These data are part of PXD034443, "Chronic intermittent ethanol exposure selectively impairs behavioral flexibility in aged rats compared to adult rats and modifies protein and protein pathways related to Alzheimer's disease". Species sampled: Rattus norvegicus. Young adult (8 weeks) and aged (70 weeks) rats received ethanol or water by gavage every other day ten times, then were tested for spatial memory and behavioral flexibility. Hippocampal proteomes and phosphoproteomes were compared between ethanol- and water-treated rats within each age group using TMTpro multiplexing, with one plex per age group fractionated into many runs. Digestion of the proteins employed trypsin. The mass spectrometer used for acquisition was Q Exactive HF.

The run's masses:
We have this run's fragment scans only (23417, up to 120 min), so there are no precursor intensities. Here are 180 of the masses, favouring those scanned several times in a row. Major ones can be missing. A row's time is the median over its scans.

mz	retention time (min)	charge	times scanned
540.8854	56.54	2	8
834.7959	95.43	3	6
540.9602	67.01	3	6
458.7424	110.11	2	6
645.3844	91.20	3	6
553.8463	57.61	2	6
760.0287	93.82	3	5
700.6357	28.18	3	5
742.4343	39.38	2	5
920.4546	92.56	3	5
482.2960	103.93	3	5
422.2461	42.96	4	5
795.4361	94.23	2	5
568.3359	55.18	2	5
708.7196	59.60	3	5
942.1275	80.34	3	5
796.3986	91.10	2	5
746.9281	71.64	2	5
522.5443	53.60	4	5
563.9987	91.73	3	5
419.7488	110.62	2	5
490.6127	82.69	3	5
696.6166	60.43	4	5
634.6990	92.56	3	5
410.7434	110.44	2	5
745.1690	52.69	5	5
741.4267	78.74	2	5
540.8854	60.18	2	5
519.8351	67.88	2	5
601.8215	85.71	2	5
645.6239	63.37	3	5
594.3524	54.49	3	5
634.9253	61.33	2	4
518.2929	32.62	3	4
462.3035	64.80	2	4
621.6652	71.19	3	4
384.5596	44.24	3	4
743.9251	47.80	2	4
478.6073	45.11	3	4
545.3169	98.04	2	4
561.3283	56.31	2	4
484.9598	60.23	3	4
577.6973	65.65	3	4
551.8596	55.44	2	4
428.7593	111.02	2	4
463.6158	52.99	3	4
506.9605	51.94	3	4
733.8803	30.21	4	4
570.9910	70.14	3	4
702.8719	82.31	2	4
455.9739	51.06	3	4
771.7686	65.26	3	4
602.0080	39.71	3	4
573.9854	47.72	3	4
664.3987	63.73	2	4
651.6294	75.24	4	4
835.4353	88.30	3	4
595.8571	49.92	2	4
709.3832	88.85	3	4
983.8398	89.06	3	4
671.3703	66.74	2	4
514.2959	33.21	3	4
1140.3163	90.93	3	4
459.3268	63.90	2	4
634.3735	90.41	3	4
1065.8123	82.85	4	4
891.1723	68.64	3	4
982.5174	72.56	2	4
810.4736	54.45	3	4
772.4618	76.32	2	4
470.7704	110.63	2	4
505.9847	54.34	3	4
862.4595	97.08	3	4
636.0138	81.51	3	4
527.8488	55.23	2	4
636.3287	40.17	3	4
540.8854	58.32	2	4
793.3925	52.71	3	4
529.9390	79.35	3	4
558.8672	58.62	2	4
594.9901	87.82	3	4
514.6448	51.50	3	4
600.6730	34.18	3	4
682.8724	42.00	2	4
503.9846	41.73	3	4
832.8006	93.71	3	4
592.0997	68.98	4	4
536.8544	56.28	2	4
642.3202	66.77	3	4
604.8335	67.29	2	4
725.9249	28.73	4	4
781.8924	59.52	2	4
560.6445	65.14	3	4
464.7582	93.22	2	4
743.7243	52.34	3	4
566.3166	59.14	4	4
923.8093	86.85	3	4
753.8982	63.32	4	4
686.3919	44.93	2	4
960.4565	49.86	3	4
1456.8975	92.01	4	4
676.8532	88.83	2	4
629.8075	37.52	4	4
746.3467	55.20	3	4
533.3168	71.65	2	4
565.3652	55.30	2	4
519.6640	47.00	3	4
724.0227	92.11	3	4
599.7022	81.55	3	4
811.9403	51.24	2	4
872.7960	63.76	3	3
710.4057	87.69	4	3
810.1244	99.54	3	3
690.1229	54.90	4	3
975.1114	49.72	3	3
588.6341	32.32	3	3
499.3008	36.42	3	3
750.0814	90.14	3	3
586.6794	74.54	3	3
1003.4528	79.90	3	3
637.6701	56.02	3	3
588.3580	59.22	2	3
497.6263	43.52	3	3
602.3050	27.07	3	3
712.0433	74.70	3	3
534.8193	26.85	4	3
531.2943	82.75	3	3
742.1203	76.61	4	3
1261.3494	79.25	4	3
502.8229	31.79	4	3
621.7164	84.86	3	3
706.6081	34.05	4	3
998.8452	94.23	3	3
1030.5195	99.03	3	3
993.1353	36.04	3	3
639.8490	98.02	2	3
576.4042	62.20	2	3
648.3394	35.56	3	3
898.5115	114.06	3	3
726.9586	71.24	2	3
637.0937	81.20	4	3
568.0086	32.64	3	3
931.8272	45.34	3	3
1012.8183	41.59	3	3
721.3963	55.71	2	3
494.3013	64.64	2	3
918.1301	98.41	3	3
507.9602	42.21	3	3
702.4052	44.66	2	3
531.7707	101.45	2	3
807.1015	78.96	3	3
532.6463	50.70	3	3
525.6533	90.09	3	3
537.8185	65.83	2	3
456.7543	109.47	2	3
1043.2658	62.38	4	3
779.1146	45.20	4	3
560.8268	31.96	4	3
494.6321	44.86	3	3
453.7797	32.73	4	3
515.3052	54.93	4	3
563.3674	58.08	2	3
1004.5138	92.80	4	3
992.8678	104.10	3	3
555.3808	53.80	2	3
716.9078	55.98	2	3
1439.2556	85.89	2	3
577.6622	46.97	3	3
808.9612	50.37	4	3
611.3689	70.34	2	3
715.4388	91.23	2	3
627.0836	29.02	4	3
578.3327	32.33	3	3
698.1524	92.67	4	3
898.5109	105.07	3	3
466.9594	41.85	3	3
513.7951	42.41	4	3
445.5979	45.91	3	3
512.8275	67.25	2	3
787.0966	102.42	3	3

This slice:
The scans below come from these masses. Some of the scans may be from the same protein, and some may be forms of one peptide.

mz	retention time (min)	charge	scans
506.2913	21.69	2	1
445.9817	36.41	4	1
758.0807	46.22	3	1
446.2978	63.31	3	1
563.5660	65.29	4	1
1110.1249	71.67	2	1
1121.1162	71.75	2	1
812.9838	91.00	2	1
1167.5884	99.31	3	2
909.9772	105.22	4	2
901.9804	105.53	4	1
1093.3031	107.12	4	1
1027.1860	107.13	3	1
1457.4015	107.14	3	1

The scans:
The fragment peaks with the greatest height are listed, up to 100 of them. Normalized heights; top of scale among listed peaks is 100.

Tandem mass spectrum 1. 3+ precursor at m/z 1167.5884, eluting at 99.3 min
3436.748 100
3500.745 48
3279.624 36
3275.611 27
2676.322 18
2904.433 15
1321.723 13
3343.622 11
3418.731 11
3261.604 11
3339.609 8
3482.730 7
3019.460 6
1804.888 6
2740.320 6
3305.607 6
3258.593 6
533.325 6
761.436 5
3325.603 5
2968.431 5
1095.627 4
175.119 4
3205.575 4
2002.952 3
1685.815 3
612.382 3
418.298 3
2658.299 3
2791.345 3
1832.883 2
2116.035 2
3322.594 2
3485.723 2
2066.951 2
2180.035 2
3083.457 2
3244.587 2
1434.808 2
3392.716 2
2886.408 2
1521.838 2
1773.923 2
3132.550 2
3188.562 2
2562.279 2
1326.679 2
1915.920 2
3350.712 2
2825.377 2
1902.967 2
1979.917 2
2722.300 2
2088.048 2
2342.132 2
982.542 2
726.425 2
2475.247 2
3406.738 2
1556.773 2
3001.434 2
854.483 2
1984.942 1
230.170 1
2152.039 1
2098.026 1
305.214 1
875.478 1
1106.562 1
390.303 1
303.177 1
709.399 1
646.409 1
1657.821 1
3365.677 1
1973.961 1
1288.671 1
Assignments: 175.119 (y1), 303.177 (y2), 305.214 (tag ion), 390.303 (a1), 418.298 (b1), 533.325 (b2), 612.382 (y5), 646.409 (b3), 709.399 (y6-NH3), 726.425 (y6), 761.436 (b4), 854.483 (y7), 875.478 (b5), 982.542 (y8), 1095.627 (y9), 1106.562 (b8), 1288.671 (b10-H2O), 1321.723 (y11), 1434.808 (y12), 1521.838 (y13), 1657.821 (a13), 1685.815 (b13), 1804.888 (a14), 1832.883 (b14), 1902.967 (y16-CH4SO), 1915.920 (b15-CH4SO), 1979.917 (b15), 2002.952 (b16-CH4SO), 2066.951 (b16), 2116.035 (b17-CH4SO), 2152.039 (a17), 2180.035 (b17), 2342.132 (b19-CH4SO), 2475.247 (y22-CH4SO), 2562.279 (y23-CH4SO), 2676.322 (y24-CH4SO), 2722.300 (y24-H2O), 2740.320 (y24), 2791.345 (y25-CH4SO), 2825.377 (b23-CH4SO), 2904.433 (y26-CH4SO), 2968.431 (y26), 3019.460 (y27-CH4SO), 3083.457 (y27), 3500.745 (parent)
Peptide candidates:
  [TMTpro]-LDLDNSGSLSVEEFM[Oxidation]SLPELQQNPLVQR, carrying a sodium ion in place of a proton (+21.982 Da) at an undetermined site (90%)
Protein: Calcineurin subunit B type 1 (Ppp3r1, P63100)

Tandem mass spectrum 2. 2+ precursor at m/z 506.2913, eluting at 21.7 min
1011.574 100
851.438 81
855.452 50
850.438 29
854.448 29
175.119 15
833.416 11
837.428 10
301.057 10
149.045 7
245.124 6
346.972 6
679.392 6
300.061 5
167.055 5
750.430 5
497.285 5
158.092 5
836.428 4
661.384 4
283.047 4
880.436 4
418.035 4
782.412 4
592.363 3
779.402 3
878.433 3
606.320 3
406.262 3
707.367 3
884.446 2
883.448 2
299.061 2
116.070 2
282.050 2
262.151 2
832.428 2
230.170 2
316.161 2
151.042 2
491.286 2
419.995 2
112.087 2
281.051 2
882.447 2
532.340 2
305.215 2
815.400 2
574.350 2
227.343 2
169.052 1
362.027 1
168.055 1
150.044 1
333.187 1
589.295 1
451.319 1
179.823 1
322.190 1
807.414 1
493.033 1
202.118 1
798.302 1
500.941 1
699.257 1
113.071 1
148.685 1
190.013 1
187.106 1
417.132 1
Assignments: 112.087 (imm(R-NH3)), 158.092 (y1-NH3), 175.119 (y1), 245.124 (y2-NH3), 262.151 (y2), 305.215 (tag ion), 316.161 (y3-NH3), 333.187 (y3), 406.262 (b1), 497.285 (parent-H2O++), 574.350 (b3-H2O), 589.295 (y6-NH3), 592.363 (b3), 606.320 (y6), 661.384 (b4-H2O), 679.392 (b4), 750.430 (b5), 1011.574 (parent)
Peptide candidates:
  [TMTpro]-TVSSASR (90%)
Protein: Electrogenic sodium bicarbonate cotransporter 1 (Slc4a4, Q9JI66)

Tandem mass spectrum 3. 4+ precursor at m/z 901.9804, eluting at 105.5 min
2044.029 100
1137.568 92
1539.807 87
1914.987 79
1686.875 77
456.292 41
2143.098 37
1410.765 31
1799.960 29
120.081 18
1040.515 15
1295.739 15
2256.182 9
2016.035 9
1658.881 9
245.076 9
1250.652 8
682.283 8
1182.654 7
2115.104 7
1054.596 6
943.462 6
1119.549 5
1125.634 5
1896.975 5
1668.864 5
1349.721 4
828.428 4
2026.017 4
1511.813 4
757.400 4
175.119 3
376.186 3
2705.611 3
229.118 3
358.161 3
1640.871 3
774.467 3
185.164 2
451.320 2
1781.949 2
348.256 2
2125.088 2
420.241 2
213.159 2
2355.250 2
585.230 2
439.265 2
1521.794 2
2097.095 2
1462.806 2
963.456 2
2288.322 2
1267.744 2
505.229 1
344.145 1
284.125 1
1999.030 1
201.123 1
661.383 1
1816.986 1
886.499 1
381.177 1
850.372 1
Assignments: 120.081 (imm(F)), 175.119 (y1), 185.164 (VI-CO internal), 201.123 (DL-CO internal), 213.159 (VI internal), 229.118 (DL internal), 245.076 (DE internal), 284.125 (PGE internal), 344.145 (DEV internal), 358.161 (IDE internal), 376.186 (FLD internal), 381.177 (PPGE internal), 420.241 (b1), 439.265 (y4-NH3), 456.292 (y4), 505.229 (IDEF internal), 585.230 (PGEWD internal), 682.283 (PPGEWD internal), 757.400 (y6), 828.428 (b4), 943.462 (y8), 1040.515 (y9), 1054.596 (b6), 1119.549 (y10-H2O), 1125.634 (b7), 1137.568 (y10), 1182.654 (b8), 1250.652 (y11), 1267.744 (a9), 1295.739 (b9), 1349.721 (y12), 1410.765 (b10), 1462.806 (y13), 1511.813 (a11), 1521.794 (b11-H2O), 1539.807 (b11), 1658.881 (a12), 1668.864 (b12-H2O), 1686.875 (b12), 1781.949 (b13-H2O), 1799.960 (b13), 1896.975 (b14-H2O), 1914.987 (b14), 2016.035 (a15), 2026.017 (b15-H2O), 2044.029 (b15), 2115.104 (a16), 2125.088 (b16-H2O), 2143.098 (b16), 2256.182 (b17), 2355.250 (b18)
Peptide candidates:
  [TMTpro]-DRHDLIAGIDEFLDEVIVLPPGEWDPAIR (99%)
Protein: Electrogenic sodium bicarbonate cotransporter 1 (Slc4a4, Q9JI66)

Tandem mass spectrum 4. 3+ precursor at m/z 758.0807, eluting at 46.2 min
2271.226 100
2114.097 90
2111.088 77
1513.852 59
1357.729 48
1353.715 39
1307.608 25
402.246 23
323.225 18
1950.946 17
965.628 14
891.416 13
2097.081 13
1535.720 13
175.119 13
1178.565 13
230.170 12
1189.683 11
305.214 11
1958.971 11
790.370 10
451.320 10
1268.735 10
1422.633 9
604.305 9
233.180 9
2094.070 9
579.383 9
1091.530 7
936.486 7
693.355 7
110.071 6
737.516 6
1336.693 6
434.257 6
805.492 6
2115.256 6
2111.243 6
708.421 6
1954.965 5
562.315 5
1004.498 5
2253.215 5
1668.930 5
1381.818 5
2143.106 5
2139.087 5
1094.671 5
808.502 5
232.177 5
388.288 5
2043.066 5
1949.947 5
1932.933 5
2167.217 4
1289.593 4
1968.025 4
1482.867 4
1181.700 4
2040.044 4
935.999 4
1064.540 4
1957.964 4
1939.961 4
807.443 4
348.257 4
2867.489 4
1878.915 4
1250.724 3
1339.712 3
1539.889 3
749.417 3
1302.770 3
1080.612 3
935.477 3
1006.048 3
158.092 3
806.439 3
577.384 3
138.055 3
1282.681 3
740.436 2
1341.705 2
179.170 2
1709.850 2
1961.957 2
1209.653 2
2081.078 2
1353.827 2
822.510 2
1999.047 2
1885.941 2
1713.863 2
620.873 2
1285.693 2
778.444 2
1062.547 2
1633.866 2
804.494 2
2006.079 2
Assignments: 158.092 (y1-NH3), 175.119 (y1), 305.214 (tag ion), 402.246 (y3), 604.305 (y5), 737.516 (b1), 790.370 (y7), 891.416 (y8), 935.999 (b12++), 965.628 (b3), 1004.498 (y9), 1091.530 (y10), 1094.671 (b4), 1178.565 (y11), 1181.700 (b5), 1250.724 (b6-H2O), 1268.735 (b6), 1289.593 (y12-H2O), 1307.608 (y12), 1353.827 (a7), 1381.818 (b7), 1422.633 (y13), 1482.867 (b8), 1535.720 (y14), 1539.889 (b9), 1668.930 (b10), 1999.047 (b13), 2081.078 (b14-NH3)
Peptide candidates:
  [TMTpro]-K[TMTpro]IDESSLTGESDQVR (99%)
Protein: Plasma membrane calcium-transporting ATPase 2 (Atp2b2, P11506)

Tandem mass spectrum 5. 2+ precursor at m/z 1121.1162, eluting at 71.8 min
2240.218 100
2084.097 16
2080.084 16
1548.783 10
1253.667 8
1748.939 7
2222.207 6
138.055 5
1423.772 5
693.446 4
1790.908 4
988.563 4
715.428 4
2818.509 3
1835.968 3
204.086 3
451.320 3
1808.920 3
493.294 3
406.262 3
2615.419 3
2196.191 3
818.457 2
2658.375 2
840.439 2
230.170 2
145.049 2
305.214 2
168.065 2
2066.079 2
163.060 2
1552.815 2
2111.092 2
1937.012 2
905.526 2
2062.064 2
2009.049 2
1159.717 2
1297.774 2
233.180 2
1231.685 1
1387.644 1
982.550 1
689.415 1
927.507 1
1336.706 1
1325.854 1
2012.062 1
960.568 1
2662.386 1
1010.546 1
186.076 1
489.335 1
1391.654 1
Assignments: 305.214 (tag ion), 406.262 (b1), 451.320 (y1), 493.294 (b2), 689.415 (b4), 693.446 (y3), 818.457 (b5), 927.507 (y5), 960.568 (a7), 988.563 (b7), 1253.667 (y9), 1423.772 (y11), 1548.783 (b13), 1552.815 (y12), 1748.939 (y14), 1790.908 (b15), 1835.968 (y15)
Peptide candidates:
  [TMTpro]-TSPVEGLPGTAPDLEK[TMTpro] plus a sodium ion in place of a proton (+21.982 Da), site not determined (90%)
Protein: Plasma membrane calcium-transporting ATPase 2 (Atp2b2, P11506)

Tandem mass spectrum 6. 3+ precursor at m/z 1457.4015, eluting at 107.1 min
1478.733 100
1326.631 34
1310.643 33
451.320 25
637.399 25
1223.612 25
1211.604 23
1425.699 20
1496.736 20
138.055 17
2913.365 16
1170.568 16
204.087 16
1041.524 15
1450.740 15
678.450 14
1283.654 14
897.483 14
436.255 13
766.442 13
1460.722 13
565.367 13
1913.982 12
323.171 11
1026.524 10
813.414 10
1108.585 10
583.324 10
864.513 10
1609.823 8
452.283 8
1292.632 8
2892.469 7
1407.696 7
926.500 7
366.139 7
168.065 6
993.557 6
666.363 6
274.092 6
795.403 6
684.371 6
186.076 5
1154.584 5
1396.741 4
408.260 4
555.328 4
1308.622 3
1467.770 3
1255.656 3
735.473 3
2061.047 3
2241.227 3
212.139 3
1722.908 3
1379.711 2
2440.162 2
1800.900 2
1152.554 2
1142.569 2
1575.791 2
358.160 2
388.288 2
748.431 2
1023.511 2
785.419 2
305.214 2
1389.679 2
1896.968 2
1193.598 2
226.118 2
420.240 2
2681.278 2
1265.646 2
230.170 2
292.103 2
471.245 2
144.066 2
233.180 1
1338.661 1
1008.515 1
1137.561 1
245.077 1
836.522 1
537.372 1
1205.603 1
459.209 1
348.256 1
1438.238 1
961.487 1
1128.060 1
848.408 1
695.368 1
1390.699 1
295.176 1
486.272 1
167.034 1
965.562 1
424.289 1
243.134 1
Assignments: 226.118 (PQ internal), 243.134 (EL internal), 245.077 (ED internal), 305.214 (tag ion), 323.171 (PPQ internal), 358.160 (ELD internal), 424.289 (a1), 436.255 (PPQL internal), 451.320 (y1), 452.283 (b1), 459.209 (TELD internal), 471.245 (LDEL internal), 486.272 (PQLF internal), 537.372 (a2), 565.367 (b2), 583.324 (PPQLF internal), 637.399 (y2), 678.450 (b3), 684.371 (PPQLFT internal), 735.473 (b4), 748.431 (y3-H2O), 766.442 (y3), 836.522 (a5), 864.513 (b5), 897.483 (y4), 965.562 (a6), 993.557 (b6), 1008.515 (y5-H2O), 1026.524 (y5), 1108.585 (b7), 1137.561 (y6-NH3), 1154.584 (y6), 1193.598 (y7-H2O), 1205.603 (b8-H2O), 1211.604 (y7), 1223.612 (b8), 1292.632 (b9-H2O), 1308.622 (y8-H2O), 1310.643 (b9), 1326.631 (y8), 1389.679 (b10-H2O), 1407.696 (b10), 1425.699 (y9), 1450.740 (a11), 1460.722 (b11-H2O), 1478.733 (b11), 1496.736 (y10), 1575.791 (b12), 1609.823 (y11), 1722.908 (y12), 1800.900 (b14), 1896.968 (b15-NH3), 1913.982 (b15), 2061.047 (b16), 2892.469 (y22)
Peptide candidates:
  [TMTpro]-FILGEEDDSPAPPQLFTELDELLAVDGQEMEWK[TMTpro] (99%)
Protein: Electrogenic sodium bicarbonate cotransporter 1 (Slc4a4, Q9JI66)

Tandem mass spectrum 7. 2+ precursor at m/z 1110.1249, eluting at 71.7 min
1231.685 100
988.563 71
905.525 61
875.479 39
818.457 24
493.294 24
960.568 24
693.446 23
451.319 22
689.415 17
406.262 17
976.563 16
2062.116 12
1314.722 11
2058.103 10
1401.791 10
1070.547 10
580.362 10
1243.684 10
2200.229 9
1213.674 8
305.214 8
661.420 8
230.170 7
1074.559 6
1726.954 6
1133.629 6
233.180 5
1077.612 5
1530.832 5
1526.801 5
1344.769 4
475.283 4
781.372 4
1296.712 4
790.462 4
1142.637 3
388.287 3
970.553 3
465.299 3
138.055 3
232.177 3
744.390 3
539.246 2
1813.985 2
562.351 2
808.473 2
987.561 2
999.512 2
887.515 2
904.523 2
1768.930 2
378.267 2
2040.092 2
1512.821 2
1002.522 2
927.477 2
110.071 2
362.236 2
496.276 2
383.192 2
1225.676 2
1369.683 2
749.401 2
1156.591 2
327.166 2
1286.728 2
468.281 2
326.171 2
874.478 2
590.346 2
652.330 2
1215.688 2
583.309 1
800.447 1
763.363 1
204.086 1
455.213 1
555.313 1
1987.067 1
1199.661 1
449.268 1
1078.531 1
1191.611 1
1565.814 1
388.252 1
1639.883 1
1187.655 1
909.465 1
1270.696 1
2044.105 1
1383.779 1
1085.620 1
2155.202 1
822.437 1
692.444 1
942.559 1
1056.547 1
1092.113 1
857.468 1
Against scan 5, this peptide measures about 21.98 Da lighter. Recurring here: scan 5's b1, b2, b4, b5, b7, y1 and y3. Shifted by that mass: that scan's b13 to 1526.801, b15 to 1768.930, y5 to 905.525, y9 to 1231.685, y11 to 1401.791.
Assignments: 305.214 (tag ion), 326.171 (PVE internal), 327.166 (PGTA internal), 378.267 (a1), 383.192 (PVEG internal), 406.262 (b1), 451.319 (y1), 455.213 (PDLE internal), 465.299 (a2), 475.283 (b2-H2O), 493.294 (b2), 496.276 (PVEGL internal), 539.246 (PGTAPD internal), 562.351 (a3), 580.362 (y2), 590.346 (b3), 661.420 (a4), 689.415 (b4), 693.446 (y3), 790.462 (y4-H2O), 800.447 (b5-H2O), 808.473 (y4), 818.457 (b5), 857.468 (b6-H2O), 875.479 (b6), 887.515 (y5-H2O), 905.525 (y5), 960.568 (a7), 970.553 (b7-H2O), 976.563 (y6), 988.563 (b7), 1077.612 (y7), 1085.620 (b8), 1142.637 (b9), 1213.674 (y9-H2O), 1215.688 (a10), 1225.676 (b10-H2O), 1231.685 (y9), 1243.684 (b10), 1286.728 (a11), 1296.712 (b11-H2O), 1314.722 (b11), 1344.769 (y10), 1383.779 (y11-H2O), 1401.791 (y11), 1512.821 (y12-H2O), 1526.801 (b13), 1530.832 (y12), 1639.883 (b14), 1726.954 (y14), 1768.930 (b15), 1813.985 (y15)
Peptide candidates:
  [TMTpro]-TSPVEGLPGTAPDLEK[TMTpro] (99%)
Protein: Plasma membrane calcium-transporting ATPase 2 (Atp2b2, P11506)

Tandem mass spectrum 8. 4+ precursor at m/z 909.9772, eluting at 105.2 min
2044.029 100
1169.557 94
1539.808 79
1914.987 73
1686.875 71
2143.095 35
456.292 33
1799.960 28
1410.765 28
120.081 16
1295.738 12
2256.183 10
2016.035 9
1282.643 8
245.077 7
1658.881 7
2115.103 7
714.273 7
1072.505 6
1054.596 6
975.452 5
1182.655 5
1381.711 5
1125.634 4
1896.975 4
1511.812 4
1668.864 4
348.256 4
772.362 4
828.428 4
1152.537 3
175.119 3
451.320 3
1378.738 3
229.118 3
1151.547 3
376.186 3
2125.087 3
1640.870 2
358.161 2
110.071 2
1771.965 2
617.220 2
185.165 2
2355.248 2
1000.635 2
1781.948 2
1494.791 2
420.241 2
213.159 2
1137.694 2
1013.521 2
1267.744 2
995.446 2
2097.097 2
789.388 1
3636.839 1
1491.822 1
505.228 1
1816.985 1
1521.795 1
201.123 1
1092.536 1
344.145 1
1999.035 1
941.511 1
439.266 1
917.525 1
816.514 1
Against scan 3, the neutral mass is about 31.99 Da heavier. Recurring here: that scan's b13, b14, b15, b16, b17, b18, y1 and y4. Shifted by that mass: that scan's y6 to 789.388, y8 to 975.452, y9 to 1072.505, y10 to 1169.557, y11 to 1282.643.
Assignments: 110.071 (imm(H)), 120.081 (imm(F)), 175.119 (y1), 185.165 (VI-CO internal), 201.123 (DL-CO internal), 213.159 (VI internal), 229.118 (DL internal), 245.077 (DE internal), 344.145 (DEV internal), 358.161 (IDE internal), 376.186 (FLD internal), 420.241 (b1), 439.266 (y4-NH3), 456.292 (y4), 505.228 (IDEF internal), 617.220 (PGEW[Dioxidation]D internal), 714.273 (PPGEW[Dioxidation]D internal), 772.362 (y6-NH3), 789.388 (y6), 828.428 (b4), 941.511 (b5), 975.452 (y8), 1013.521 (b15-H2O++), 1054.596 (b6), 1072.505 (y9), 1125.634 (b7), 1151.547 (y10-H2O), 1152.537 (y10-NH3), 1169.557 (y10), 1182.655 (b8), 1267.744 (a9), 1282.643 (y11), 1295.738 (b9), 1381.711 (y12), 1410.765 (b10), 1494.791 (y13), 1511.812 (a11), 1521.795 (b11-H2O), 1539.808 (b11), 1658.881 (a12), 1668.864 (b12-H2O), 1686.875 (b12), 1771.965 (a13), 1781.948 (b13-H2O), 1799.960 (b13), 1896.975 (b14-H2O), 1914.987 (b14), 2016.035 (a15), 2044.029 (b15), 2115.103 (a16), 2125.087 (b16-H2O), 2143.095 (b16), 2256.183 (b17), 2355.248 (b18)
Peptide candidates:
  [TMTpro]-DRHDLIAGIDEFLDEVIVLPPGEW[Dioxidation]DPAIR (90%)
Protein: Electrogenic sodium bicarbonate cotransporter 1 (Slc4a4, Q9JI66)

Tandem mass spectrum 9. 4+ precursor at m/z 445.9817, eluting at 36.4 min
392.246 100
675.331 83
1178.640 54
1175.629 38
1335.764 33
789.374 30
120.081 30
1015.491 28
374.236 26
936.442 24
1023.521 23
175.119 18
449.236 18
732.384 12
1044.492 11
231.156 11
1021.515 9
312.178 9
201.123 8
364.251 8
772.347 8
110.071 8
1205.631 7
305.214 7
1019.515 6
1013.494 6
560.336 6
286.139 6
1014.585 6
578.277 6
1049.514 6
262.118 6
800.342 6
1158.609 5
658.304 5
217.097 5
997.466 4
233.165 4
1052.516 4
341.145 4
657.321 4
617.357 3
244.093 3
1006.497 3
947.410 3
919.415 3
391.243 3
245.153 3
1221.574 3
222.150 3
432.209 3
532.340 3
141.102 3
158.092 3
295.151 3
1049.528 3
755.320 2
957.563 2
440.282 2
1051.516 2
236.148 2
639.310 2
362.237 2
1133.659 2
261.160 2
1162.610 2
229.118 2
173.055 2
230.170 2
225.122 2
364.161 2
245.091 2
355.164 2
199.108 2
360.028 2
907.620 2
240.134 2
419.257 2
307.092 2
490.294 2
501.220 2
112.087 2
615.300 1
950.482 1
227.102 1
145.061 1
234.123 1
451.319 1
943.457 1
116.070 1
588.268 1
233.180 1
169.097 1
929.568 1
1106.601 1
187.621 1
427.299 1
Assignments: 110.071 (imm(H)), 112.087 (imm(R-NH3)), 120.081 (imm(F)), 141.102 (PA-CO internal), 145.061 (GD-CO internal), 158.092 (y1-NH3), 169.097 (PA internal), 173.055 (GD internal), 175.119 (y1), 199.108 (PE-CO internal), 201.123 (DI-CO internal), 225.122 (y3++), 227.102 (PE internal), 229.118 (DI internal), 233.165 (IF-CO internal), 234.123 (FN-CO internal), 244.093 (AGD internal), 261.160 (IF internal), 262.118 (FN internal), 286.139 (GDI internal), 295.151 (y2-NH3), 305.214 (tag ion), 312.178 (y2), 341.145 (NPE internal), 364.161 (PEH internal), 364.251 (a1), 392.246 (b1), 432.209 (y3-NH3), 449.236 (y3), 501.220 (PEHH internal), 532.340 (a3), 560.336 (b3), 578.277 (y4), 617.357 (b4), 657.321 (y5-H2O), 658.304 (y5-NH3), 675.331 (y5), 732.384 (b5), 772.347 (y6-NH3), 789.374 (y6), 919.415 (y7-NH3), 936.442 (y7), 1049.528 (y8), 1221.574 (y10)
Peptide candidates:
  [TMTpro]-SPAGDIFNPEHHR (99%)
Protein: Phosphoinositide phospholipase C (Plch2, A0A8I6GE85)

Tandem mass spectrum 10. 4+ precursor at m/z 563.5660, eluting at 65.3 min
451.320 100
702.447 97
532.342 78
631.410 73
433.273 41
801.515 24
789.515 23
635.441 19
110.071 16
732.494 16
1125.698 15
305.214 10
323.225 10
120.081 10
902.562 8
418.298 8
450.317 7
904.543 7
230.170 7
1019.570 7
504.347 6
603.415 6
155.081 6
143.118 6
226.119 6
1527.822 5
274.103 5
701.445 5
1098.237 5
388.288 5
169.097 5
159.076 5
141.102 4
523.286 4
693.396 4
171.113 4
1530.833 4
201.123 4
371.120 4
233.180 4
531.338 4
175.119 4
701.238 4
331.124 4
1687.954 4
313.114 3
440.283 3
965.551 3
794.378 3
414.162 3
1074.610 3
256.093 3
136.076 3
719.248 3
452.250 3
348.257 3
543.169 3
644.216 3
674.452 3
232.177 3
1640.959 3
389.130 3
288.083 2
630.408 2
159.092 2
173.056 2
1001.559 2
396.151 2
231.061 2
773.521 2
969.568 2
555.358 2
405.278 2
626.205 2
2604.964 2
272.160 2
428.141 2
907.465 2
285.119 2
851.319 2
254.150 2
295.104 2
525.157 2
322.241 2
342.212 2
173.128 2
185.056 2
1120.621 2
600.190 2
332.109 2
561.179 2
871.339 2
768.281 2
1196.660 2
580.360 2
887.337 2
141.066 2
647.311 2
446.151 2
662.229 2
Assignments: 141.066 (TG-H2O internal), 141.102 (PA-CO internal), 143.118 (VA-CO internal), 155.081 (GP internal), 159.076 (TG internal), 169.097 (PA internal), 171.113 (VA internal), 173.056 (GD internal), 173.128 (VT-CO internal), 201.123 (VT internal), 226.119 (GPA internal), 231.061 (N[Deamidated]D internal), 254.150 (AVT-H2O internal), 256.093 (TGD-H2O internal), 272.160 (AVT internal), 274.103 (TGD internal), 288.083 (N[Deamidated]DG internal), 305.214 (tag ion), 331.124 (TGDG internal), 332.109 (TN[Deamidated]D internal), 389.130 (DGTN[Deamidated] internal), 405.278 (a1), 433.273 (b1), 451.320 (y1), 504.347 (a2), 532.342 (b2), 603.415 (a3), 631.410 (b3), 635.441 (y3), 674.452 (a4), 702.447 (b4), 732.494 (y4), 773.521 (a5), 789.515 (y5), 801.515 (b5), 902.562 (b6), 904.543 (y6), 1001.559 (y7-H2O), 1019.570 (y7), 1074.610 (b8), 1120.621 (y8)
Peptide candidates:
  [TMTpro]-QVVAVTGDGTN[Deamidated]DGPALK[TMTpro] (98%)
Protein: Plasma membrane calcium-transporting ATPase 2 (Atp2b2, P11506) (or a close relative)

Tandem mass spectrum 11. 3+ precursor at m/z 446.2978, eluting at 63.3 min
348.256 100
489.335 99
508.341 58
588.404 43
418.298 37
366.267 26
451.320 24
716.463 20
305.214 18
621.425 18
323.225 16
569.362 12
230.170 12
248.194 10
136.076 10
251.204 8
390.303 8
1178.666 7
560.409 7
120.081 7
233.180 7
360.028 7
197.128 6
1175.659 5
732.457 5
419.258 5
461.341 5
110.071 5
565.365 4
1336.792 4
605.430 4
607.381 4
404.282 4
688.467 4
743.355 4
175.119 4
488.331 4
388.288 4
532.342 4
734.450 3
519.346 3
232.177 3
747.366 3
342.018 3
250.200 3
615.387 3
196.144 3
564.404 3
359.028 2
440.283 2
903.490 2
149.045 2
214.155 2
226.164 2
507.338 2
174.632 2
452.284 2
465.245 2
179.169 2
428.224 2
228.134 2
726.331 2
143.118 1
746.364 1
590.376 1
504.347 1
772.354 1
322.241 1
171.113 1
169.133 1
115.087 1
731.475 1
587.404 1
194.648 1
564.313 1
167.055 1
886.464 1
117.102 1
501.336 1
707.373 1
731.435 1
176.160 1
Assignments: 143.118 (AV-CO internal), 171.113 (AV internal), 226.164 (y1++), 228.134 (VQ internal), 305.214 (tag ion), 390.303 (a1), 418.298 (b1), 451.320 (y1), 461.341 (a2), 489.335 (b2), 508.341 (y2), 560.409 (a3), 588.404 (b3), 621.425 (y3), 688.467 (a4), 716.463 (b4), 731.475 (y4-H2O), 732.457 (y4-NH3)
Peptide candidates:
  [TMTpro]-LAVQIGK[TMTpro] (98%)
Protein: Plasma membrane calcium-transporting ATPase 2 (Atp2b2, P11506) (or a close relative)

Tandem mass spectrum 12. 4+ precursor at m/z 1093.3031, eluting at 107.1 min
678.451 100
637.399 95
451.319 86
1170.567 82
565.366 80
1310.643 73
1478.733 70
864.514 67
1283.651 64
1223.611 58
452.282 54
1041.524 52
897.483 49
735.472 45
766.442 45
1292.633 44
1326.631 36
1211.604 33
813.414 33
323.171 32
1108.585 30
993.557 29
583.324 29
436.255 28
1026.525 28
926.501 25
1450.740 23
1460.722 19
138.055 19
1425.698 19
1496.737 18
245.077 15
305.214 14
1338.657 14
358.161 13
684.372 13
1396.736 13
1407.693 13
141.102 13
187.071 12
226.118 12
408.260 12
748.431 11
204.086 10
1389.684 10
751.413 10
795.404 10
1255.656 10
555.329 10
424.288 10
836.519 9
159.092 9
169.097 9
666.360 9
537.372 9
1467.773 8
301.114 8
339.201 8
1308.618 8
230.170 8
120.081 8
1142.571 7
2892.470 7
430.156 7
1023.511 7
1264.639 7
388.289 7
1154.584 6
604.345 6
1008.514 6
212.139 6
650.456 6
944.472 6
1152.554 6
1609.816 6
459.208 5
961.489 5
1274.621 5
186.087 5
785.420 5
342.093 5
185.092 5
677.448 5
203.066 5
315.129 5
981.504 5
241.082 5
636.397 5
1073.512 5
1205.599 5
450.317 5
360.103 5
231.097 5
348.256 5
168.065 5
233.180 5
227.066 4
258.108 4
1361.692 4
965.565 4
Same neutral mass as scan 6, at another charge and at about the same time. Recurring here: that scan's y5, y6, y7, y8, y9, y10, y11 and y22.
Assignments: 120.081 (imm(F)), 141.102 (PA-CO internal), 159.092 (imm(W)), 169.097 (PA internal), 185.092 (SP internal), 186.087 (GQ internal), 187.071 (GE internal), 203.066 (DS internal), 226.118 (PQ internal), 227.066 (ED-H2O internal), 231.097 (TE internal), 245.077 (ED internal), 258.108 (QE internal), 301.114 (DGQ internal), 305.214 (tag ion), 315.129 (GQE internal), 323.171 (PPQ internal), 339.201 (PQL internal), 342.093 (EDD-H2O internal), 358.161 (ELD internal), 360.103 (EDD internal), 424.288 (a1), 430.156 (DGQE internal), 436.255 (PPQL internal), 451.319 (y1), 452.282 (b1), 459.208 (TELD internal), 537.372 (a2), 565.366 (b2), 583.324 (PPQLF internal), 604.345 (PAPPQL internal), 637.399 (y2), 650.456 (a3), 678.451 (b3), 684.372 (PPQLFT internal), 735.472 (b4), 748.431 (y3-H2O), 766.442 (y3), 836.519 (a5), 864.514 (b5), 897.483 (y4), 965.565 (a6), 993.557 (b6), 1008.514 (y5-H2O), 1026.525 (y5), 1108.585 (b7), 1154.584 (y6), 1205.599 (b8-H2O), 1211.604 (y7), 1223.611 (b8), 1292.633 (b9-H2O), 1308.618 (y8-H2O), 1310.643 (b9), 1326.631 (y8), 1389.684 (b10-H2O), 1407.693 (b10), 1425.698 (y9), 1450.740 (a11), 1460.722 (b11-H2O), 1478.733 (b11), 1496.737 (y10), 1609.816 (y11), 2892.470 (y22)
Peptide candidates:
  [TMTpro]-FILGEEDDSPAPPQLFTELDELLAVDGQEMEWK[TMTpro] (99%)
Protein: Electrogenic sodium bicarbonate cotransporter 1 (Slc4a4, Q9JI66)

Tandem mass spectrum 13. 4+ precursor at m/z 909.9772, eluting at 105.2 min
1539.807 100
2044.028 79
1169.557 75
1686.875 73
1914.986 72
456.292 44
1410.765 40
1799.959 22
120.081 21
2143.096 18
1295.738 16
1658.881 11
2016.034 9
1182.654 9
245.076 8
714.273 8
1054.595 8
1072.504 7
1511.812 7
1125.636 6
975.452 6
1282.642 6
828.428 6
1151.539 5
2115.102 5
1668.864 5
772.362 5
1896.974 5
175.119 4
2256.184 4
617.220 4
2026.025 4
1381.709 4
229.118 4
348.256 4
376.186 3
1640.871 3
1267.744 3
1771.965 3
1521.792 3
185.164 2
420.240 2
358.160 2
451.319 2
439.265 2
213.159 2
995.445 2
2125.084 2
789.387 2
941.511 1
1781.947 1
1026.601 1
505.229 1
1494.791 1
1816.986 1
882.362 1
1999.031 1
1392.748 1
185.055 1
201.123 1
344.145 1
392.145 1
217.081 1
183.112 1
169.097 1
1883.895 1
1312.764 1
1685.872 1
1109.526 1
The same precursor as scan 8 and at about the same time. Recurring here: that scan's y4, y6, y8, y9, y10, y11, y12 and y13.
Assignments: 120.081 (imm(F)), 169.097 (PA internal), 175.119 (y1), 185.164 (VI-CO internal), 201.123 (DL-CO internal), 213.159 (VI internal), 217.081 (DE-CO internal), 229.118 (DL internal), 245.076 (DE internal), 344.145 (DEV internal), 358.160 (IDE internal), 376.186 (FLD internal), 392.145 (DEF internal), 420.240 (b1), 439.265 (y4-NH3), 456.292 (y4), 505.229 (IDEF internal), 617.220 (PGEW[Dioxidation]D internal), 714.273 (PPGEW[Dioxidation]D internal), 772.362 (y6-NH3), 789.387 (y6), 828.428 (b4), 941.511 (b5), 975.452 (y8), 1026.601 (a6), 1054.595 (b6), 1072.504 (y9), 1125.636 (b7), 1151.539 (y10-H2O), 1169.557 (y10), 1182.654 (b8), 1267.744 (a9), 1282.642 (y11), 1295.738 (b9), 1381.709 (y12), 1392.748 (b10-H2O), 1410.765 (b10), 1494.791 (y13), 1511.812 (a11), 1521.792 (b11-H2O), 1539.807 (b11), 1658.881 (a12), 1668.864 (b12-H2O), 1686.875 (b12), 1771.965 (a13), 1781.947 (b13-H2O), 1799.959 (b13), 1896.974 (b14-H2O), 1914.986 (b14), 2016.034 (a15), 2026.025 (b15-H2O), 2044.028 (b15), 2115.102 (a16), 2125.084 (b16-H2O), 2143.096 (b16), 2256.184 (b17)
Peptide candidates:
  [TMTpro]-DRHDLIAGIDEFLDEVIVLPPGEW[Dioxidation]DPAIR (90%)
Protein: Electrogenic sodium bicarbonate cotransporter 1 (Slc4a4, Q9JI66)

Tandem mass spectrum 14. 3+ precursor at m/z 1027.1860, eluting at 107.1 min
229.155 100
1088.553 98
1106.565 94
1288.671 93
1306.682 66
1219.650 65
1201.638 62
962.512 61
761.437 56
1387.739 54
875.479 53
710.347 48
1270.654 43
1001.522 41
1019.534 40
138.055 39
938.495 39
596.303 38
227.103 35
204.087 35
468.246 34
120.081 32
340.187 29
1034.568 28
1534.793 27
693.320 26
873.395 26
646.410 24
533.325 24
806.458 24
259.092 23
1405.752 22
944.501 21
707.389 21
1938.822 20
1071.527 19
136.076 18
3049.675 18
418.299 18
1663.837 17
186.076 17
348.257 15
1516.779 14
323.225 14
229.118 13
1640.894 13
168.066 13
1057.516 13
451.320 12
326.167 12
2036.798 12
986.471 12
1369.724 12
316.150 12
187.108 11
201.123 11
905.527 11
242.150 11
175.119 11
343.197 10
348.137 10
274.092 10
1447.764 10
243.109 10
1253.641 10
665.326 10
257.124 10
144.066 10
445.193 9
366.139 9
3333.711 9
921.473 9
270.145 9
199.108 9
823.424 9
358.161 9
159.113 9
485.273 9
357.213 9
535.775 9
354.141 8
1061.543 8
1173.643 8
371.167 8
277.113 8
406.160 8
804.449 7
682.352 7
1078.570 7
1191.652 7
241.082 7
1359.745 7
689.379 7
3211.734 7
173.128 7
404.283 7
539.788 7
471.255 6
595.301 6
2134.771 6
Relative to scan 1, this peptide measures about 421.21 Da lighter. Recurring here: that scan's b1, b2, b3, b4, b5 and b8.
Assignments: 120.081 (imm(F)), 159.113 (SV-CO internal), 173.128 (SL-CO internal), 187.108 (SV internal), 199.108 (PE-CO internal), 201.123 (SL internal), 227.103 (PE internal), 229.118 (DL internal), 229.155 (y2), 241.082 (EE-H2O internal), 242.150 (LQ internal), 243.109 (QN internal), 257.124 (QQ internal), 259.092 (EE internal), 316.150 (SVE internal), 340.187 (LPE internal), 343.197 (y3), 358.161 (VEE internal), 371.167 (QQN internal), 406.160 (EEF internal), 418.299 (b1), 445.193 (SVEE internal), 468.246 (PELQ internal), 471.255 (y4), 533.325 (b2), 596.303 (PELQQ internal), 646.410 (b3), 710.347 (PELQQN internal), 761.437 (b4), 823.424 (y7-H2O), 875.479 (b5), 921.473 (y8-NH3), 938.495 (y8), 944.501 (b6-H2O), 962.512 (b6), 1001.522 (b7-H2O), 1019.534 (b7), 1078.570 (a8), 1088.553 (b8-H2O), 1106.565 (b8), 1191.652 (a9), 1201.638 (b9-H2O), 1219.650 (b9), 1288.671 (b10-H2O), 1306.682 (b10), 1387.739 (b11-H2O), 1405.752 (b11), 1516.779 (b12-H2O), 1534.793 (b12), 1663.837 (b13)
Peptide candidates:
  [TMTpro]-LDLDNSGSLSVEEFMSLPELQQNPL (99%)
Protein: Calcineurin subunit B type 1 (Ppp3r1, P63100)

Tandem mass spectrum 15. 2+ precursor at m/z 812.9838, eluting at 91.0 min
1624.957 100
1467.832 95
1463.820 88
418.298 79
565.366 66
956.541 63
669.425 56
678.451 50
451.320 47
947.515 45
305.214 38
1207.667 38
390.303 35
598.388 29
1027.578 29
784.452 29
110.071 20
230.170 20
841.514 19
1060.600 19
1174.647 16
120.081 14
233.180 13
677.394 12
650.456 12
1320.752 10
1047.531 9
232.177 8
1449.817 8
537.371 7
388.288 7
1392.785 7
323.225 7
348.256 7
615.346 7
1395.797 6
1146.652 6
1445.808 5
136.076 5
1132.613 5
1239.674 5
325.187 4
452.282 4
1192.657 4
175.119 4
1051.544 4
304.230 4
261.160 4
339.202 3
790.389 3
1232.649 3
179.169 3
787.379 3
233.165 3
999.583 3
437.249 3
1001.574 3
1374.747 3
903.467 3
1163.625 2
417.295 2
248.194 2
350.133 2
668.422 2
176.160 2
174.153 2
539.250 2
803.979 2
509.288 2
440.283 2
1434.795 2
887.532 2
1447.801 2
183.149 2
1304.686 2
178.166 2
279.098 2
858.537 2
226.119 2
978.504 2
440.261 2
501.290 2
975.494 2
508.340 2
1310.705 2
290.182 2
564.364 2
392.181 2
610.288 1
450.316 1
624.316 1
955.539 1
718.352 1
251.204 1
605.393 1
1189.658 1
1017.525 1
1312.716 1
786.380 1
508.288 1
Assignments: 120.081 (imm(F)), 136.076 (imm(Y)), 233.165 (FI-CO internal), 261.160 (FI internal), 279.098 (YD internal), 305.214 (tag ion), 350.133 (YDA internal), 390.303 (a1), 392.181 (IYD internal), 418.298 (b1), 451.320 (y1), 537.371 (a2), 539.250 (FIYD internal), 565.366 (b2), 598.388 (y2), 650.456 (a3), 669.425 (y3), 678.451 (b3), 784.452 (y4), 803.979 (parent-H2O++), 841.514 (b4), 947.515 (y5), 956.541 (b5), 999.583 (a6), 1027.578 (b6), 1060.600 (y6), 1146.652 (a7), 1174.647 (b7), 1189.658 (y7-H2O), 1207.667 (y7), 1624.957 (parent)
Peptide candidates:
  [TMTpro]-IFIYDAFK[TMTpro] (99%)
Protein: Electrogenic sodium bicarbonate cotransporter 1 (Slc4a4, Q9JI66)

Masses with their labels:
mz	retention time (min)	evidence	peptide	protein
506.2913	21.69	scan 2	[TMTpro]-TVSSASR	Slc4a4
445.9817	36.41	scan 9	[TMTpro]-SPAGDIFNPEHHR	Plch2
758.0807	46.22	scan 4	[TMTpro]-K[TMTpro]IDESSLTGESDQVR	Atp2b2
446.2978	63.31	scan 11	[TMTpro]-LAVQIGK[TMTpro]	Atp2b2 (or a close relative)
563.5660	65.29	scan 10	[TMTpro]-QVVAVTGDGTN[Deamidated]DGPALK[TMTpro]	Atp2b2 (or a close relative)
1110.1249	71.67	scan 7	[TMTpro]-TSPVEGLPGTAPDLEK[TMTpro]	Atp2b2
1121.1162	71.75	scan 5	[TMTpro]-TSPVEGLPGTAPDLEK[TMTpro], carrying a sodium ion in place of a proton (+21.982 Da) at an undetermined site	Atp2b2
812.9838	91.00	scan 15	[TMTpro]-IFIYDAFK[TMTpro]	Slc4a4
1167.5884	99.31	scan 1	[TMTpro]-LDLDNSGSLSVEEFM[Oxidation]SLPELQQNPLVQR, carrying a sodium ion in place of a proton (+21.982 Da) at an undetermined site	Ppp3r1
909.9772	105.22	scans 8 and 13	[TMTpro]-DRHDLIAGIDEFLDEVIVLPPGEW[Dioxidation]DPAIR	Slc4a4
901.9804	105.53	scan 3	[TMTpro]-DRHDLIAGIDEFLDEVIVLPPGEWDPAIR	Slc4a4
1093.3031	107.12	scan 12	[TMTpro]-FILGEEDDSPAPPQLFTELDELLAVDGQEMEWK[TMTpro]	Slc4a4
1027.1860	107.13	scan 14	[TMTpro]-LDLDNSGSLSVEEFMSLPELQQNPL	Ppp3r1
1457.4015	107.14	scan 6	[TMTpro]-FILGEEDDSPAPPQLFTELDELLAVDGQEMEWK[TMTpro]	Slc4a4

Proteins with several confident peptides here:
- Scans 1 and 14: 2 peptides of Calcineurin subunit B type 1 (Ppp3r1, P63100). These scans cover residues 30-57 of its 170 residues.
- Scans 2, 3, 6, 8, 12, 13 and 15: 4 peptides of Electrogenic sodium bicarbonate cotransporter 1 (Slc4a4, Q9JI66). These scans cover residues 94-126, 230-236, 362-390 and 595-602 of its 1079 residues.
- Scans 4, 5, 7, 10 and 11: 4 peptides of Plasma membrane calcium-transporting ATPase 2 (Atp2b2, P11506). These scans cover residues 62-77, 235-249, 393-399 and 813-829 of its 1243 residues. 2 of the peptides could also come from a close relative.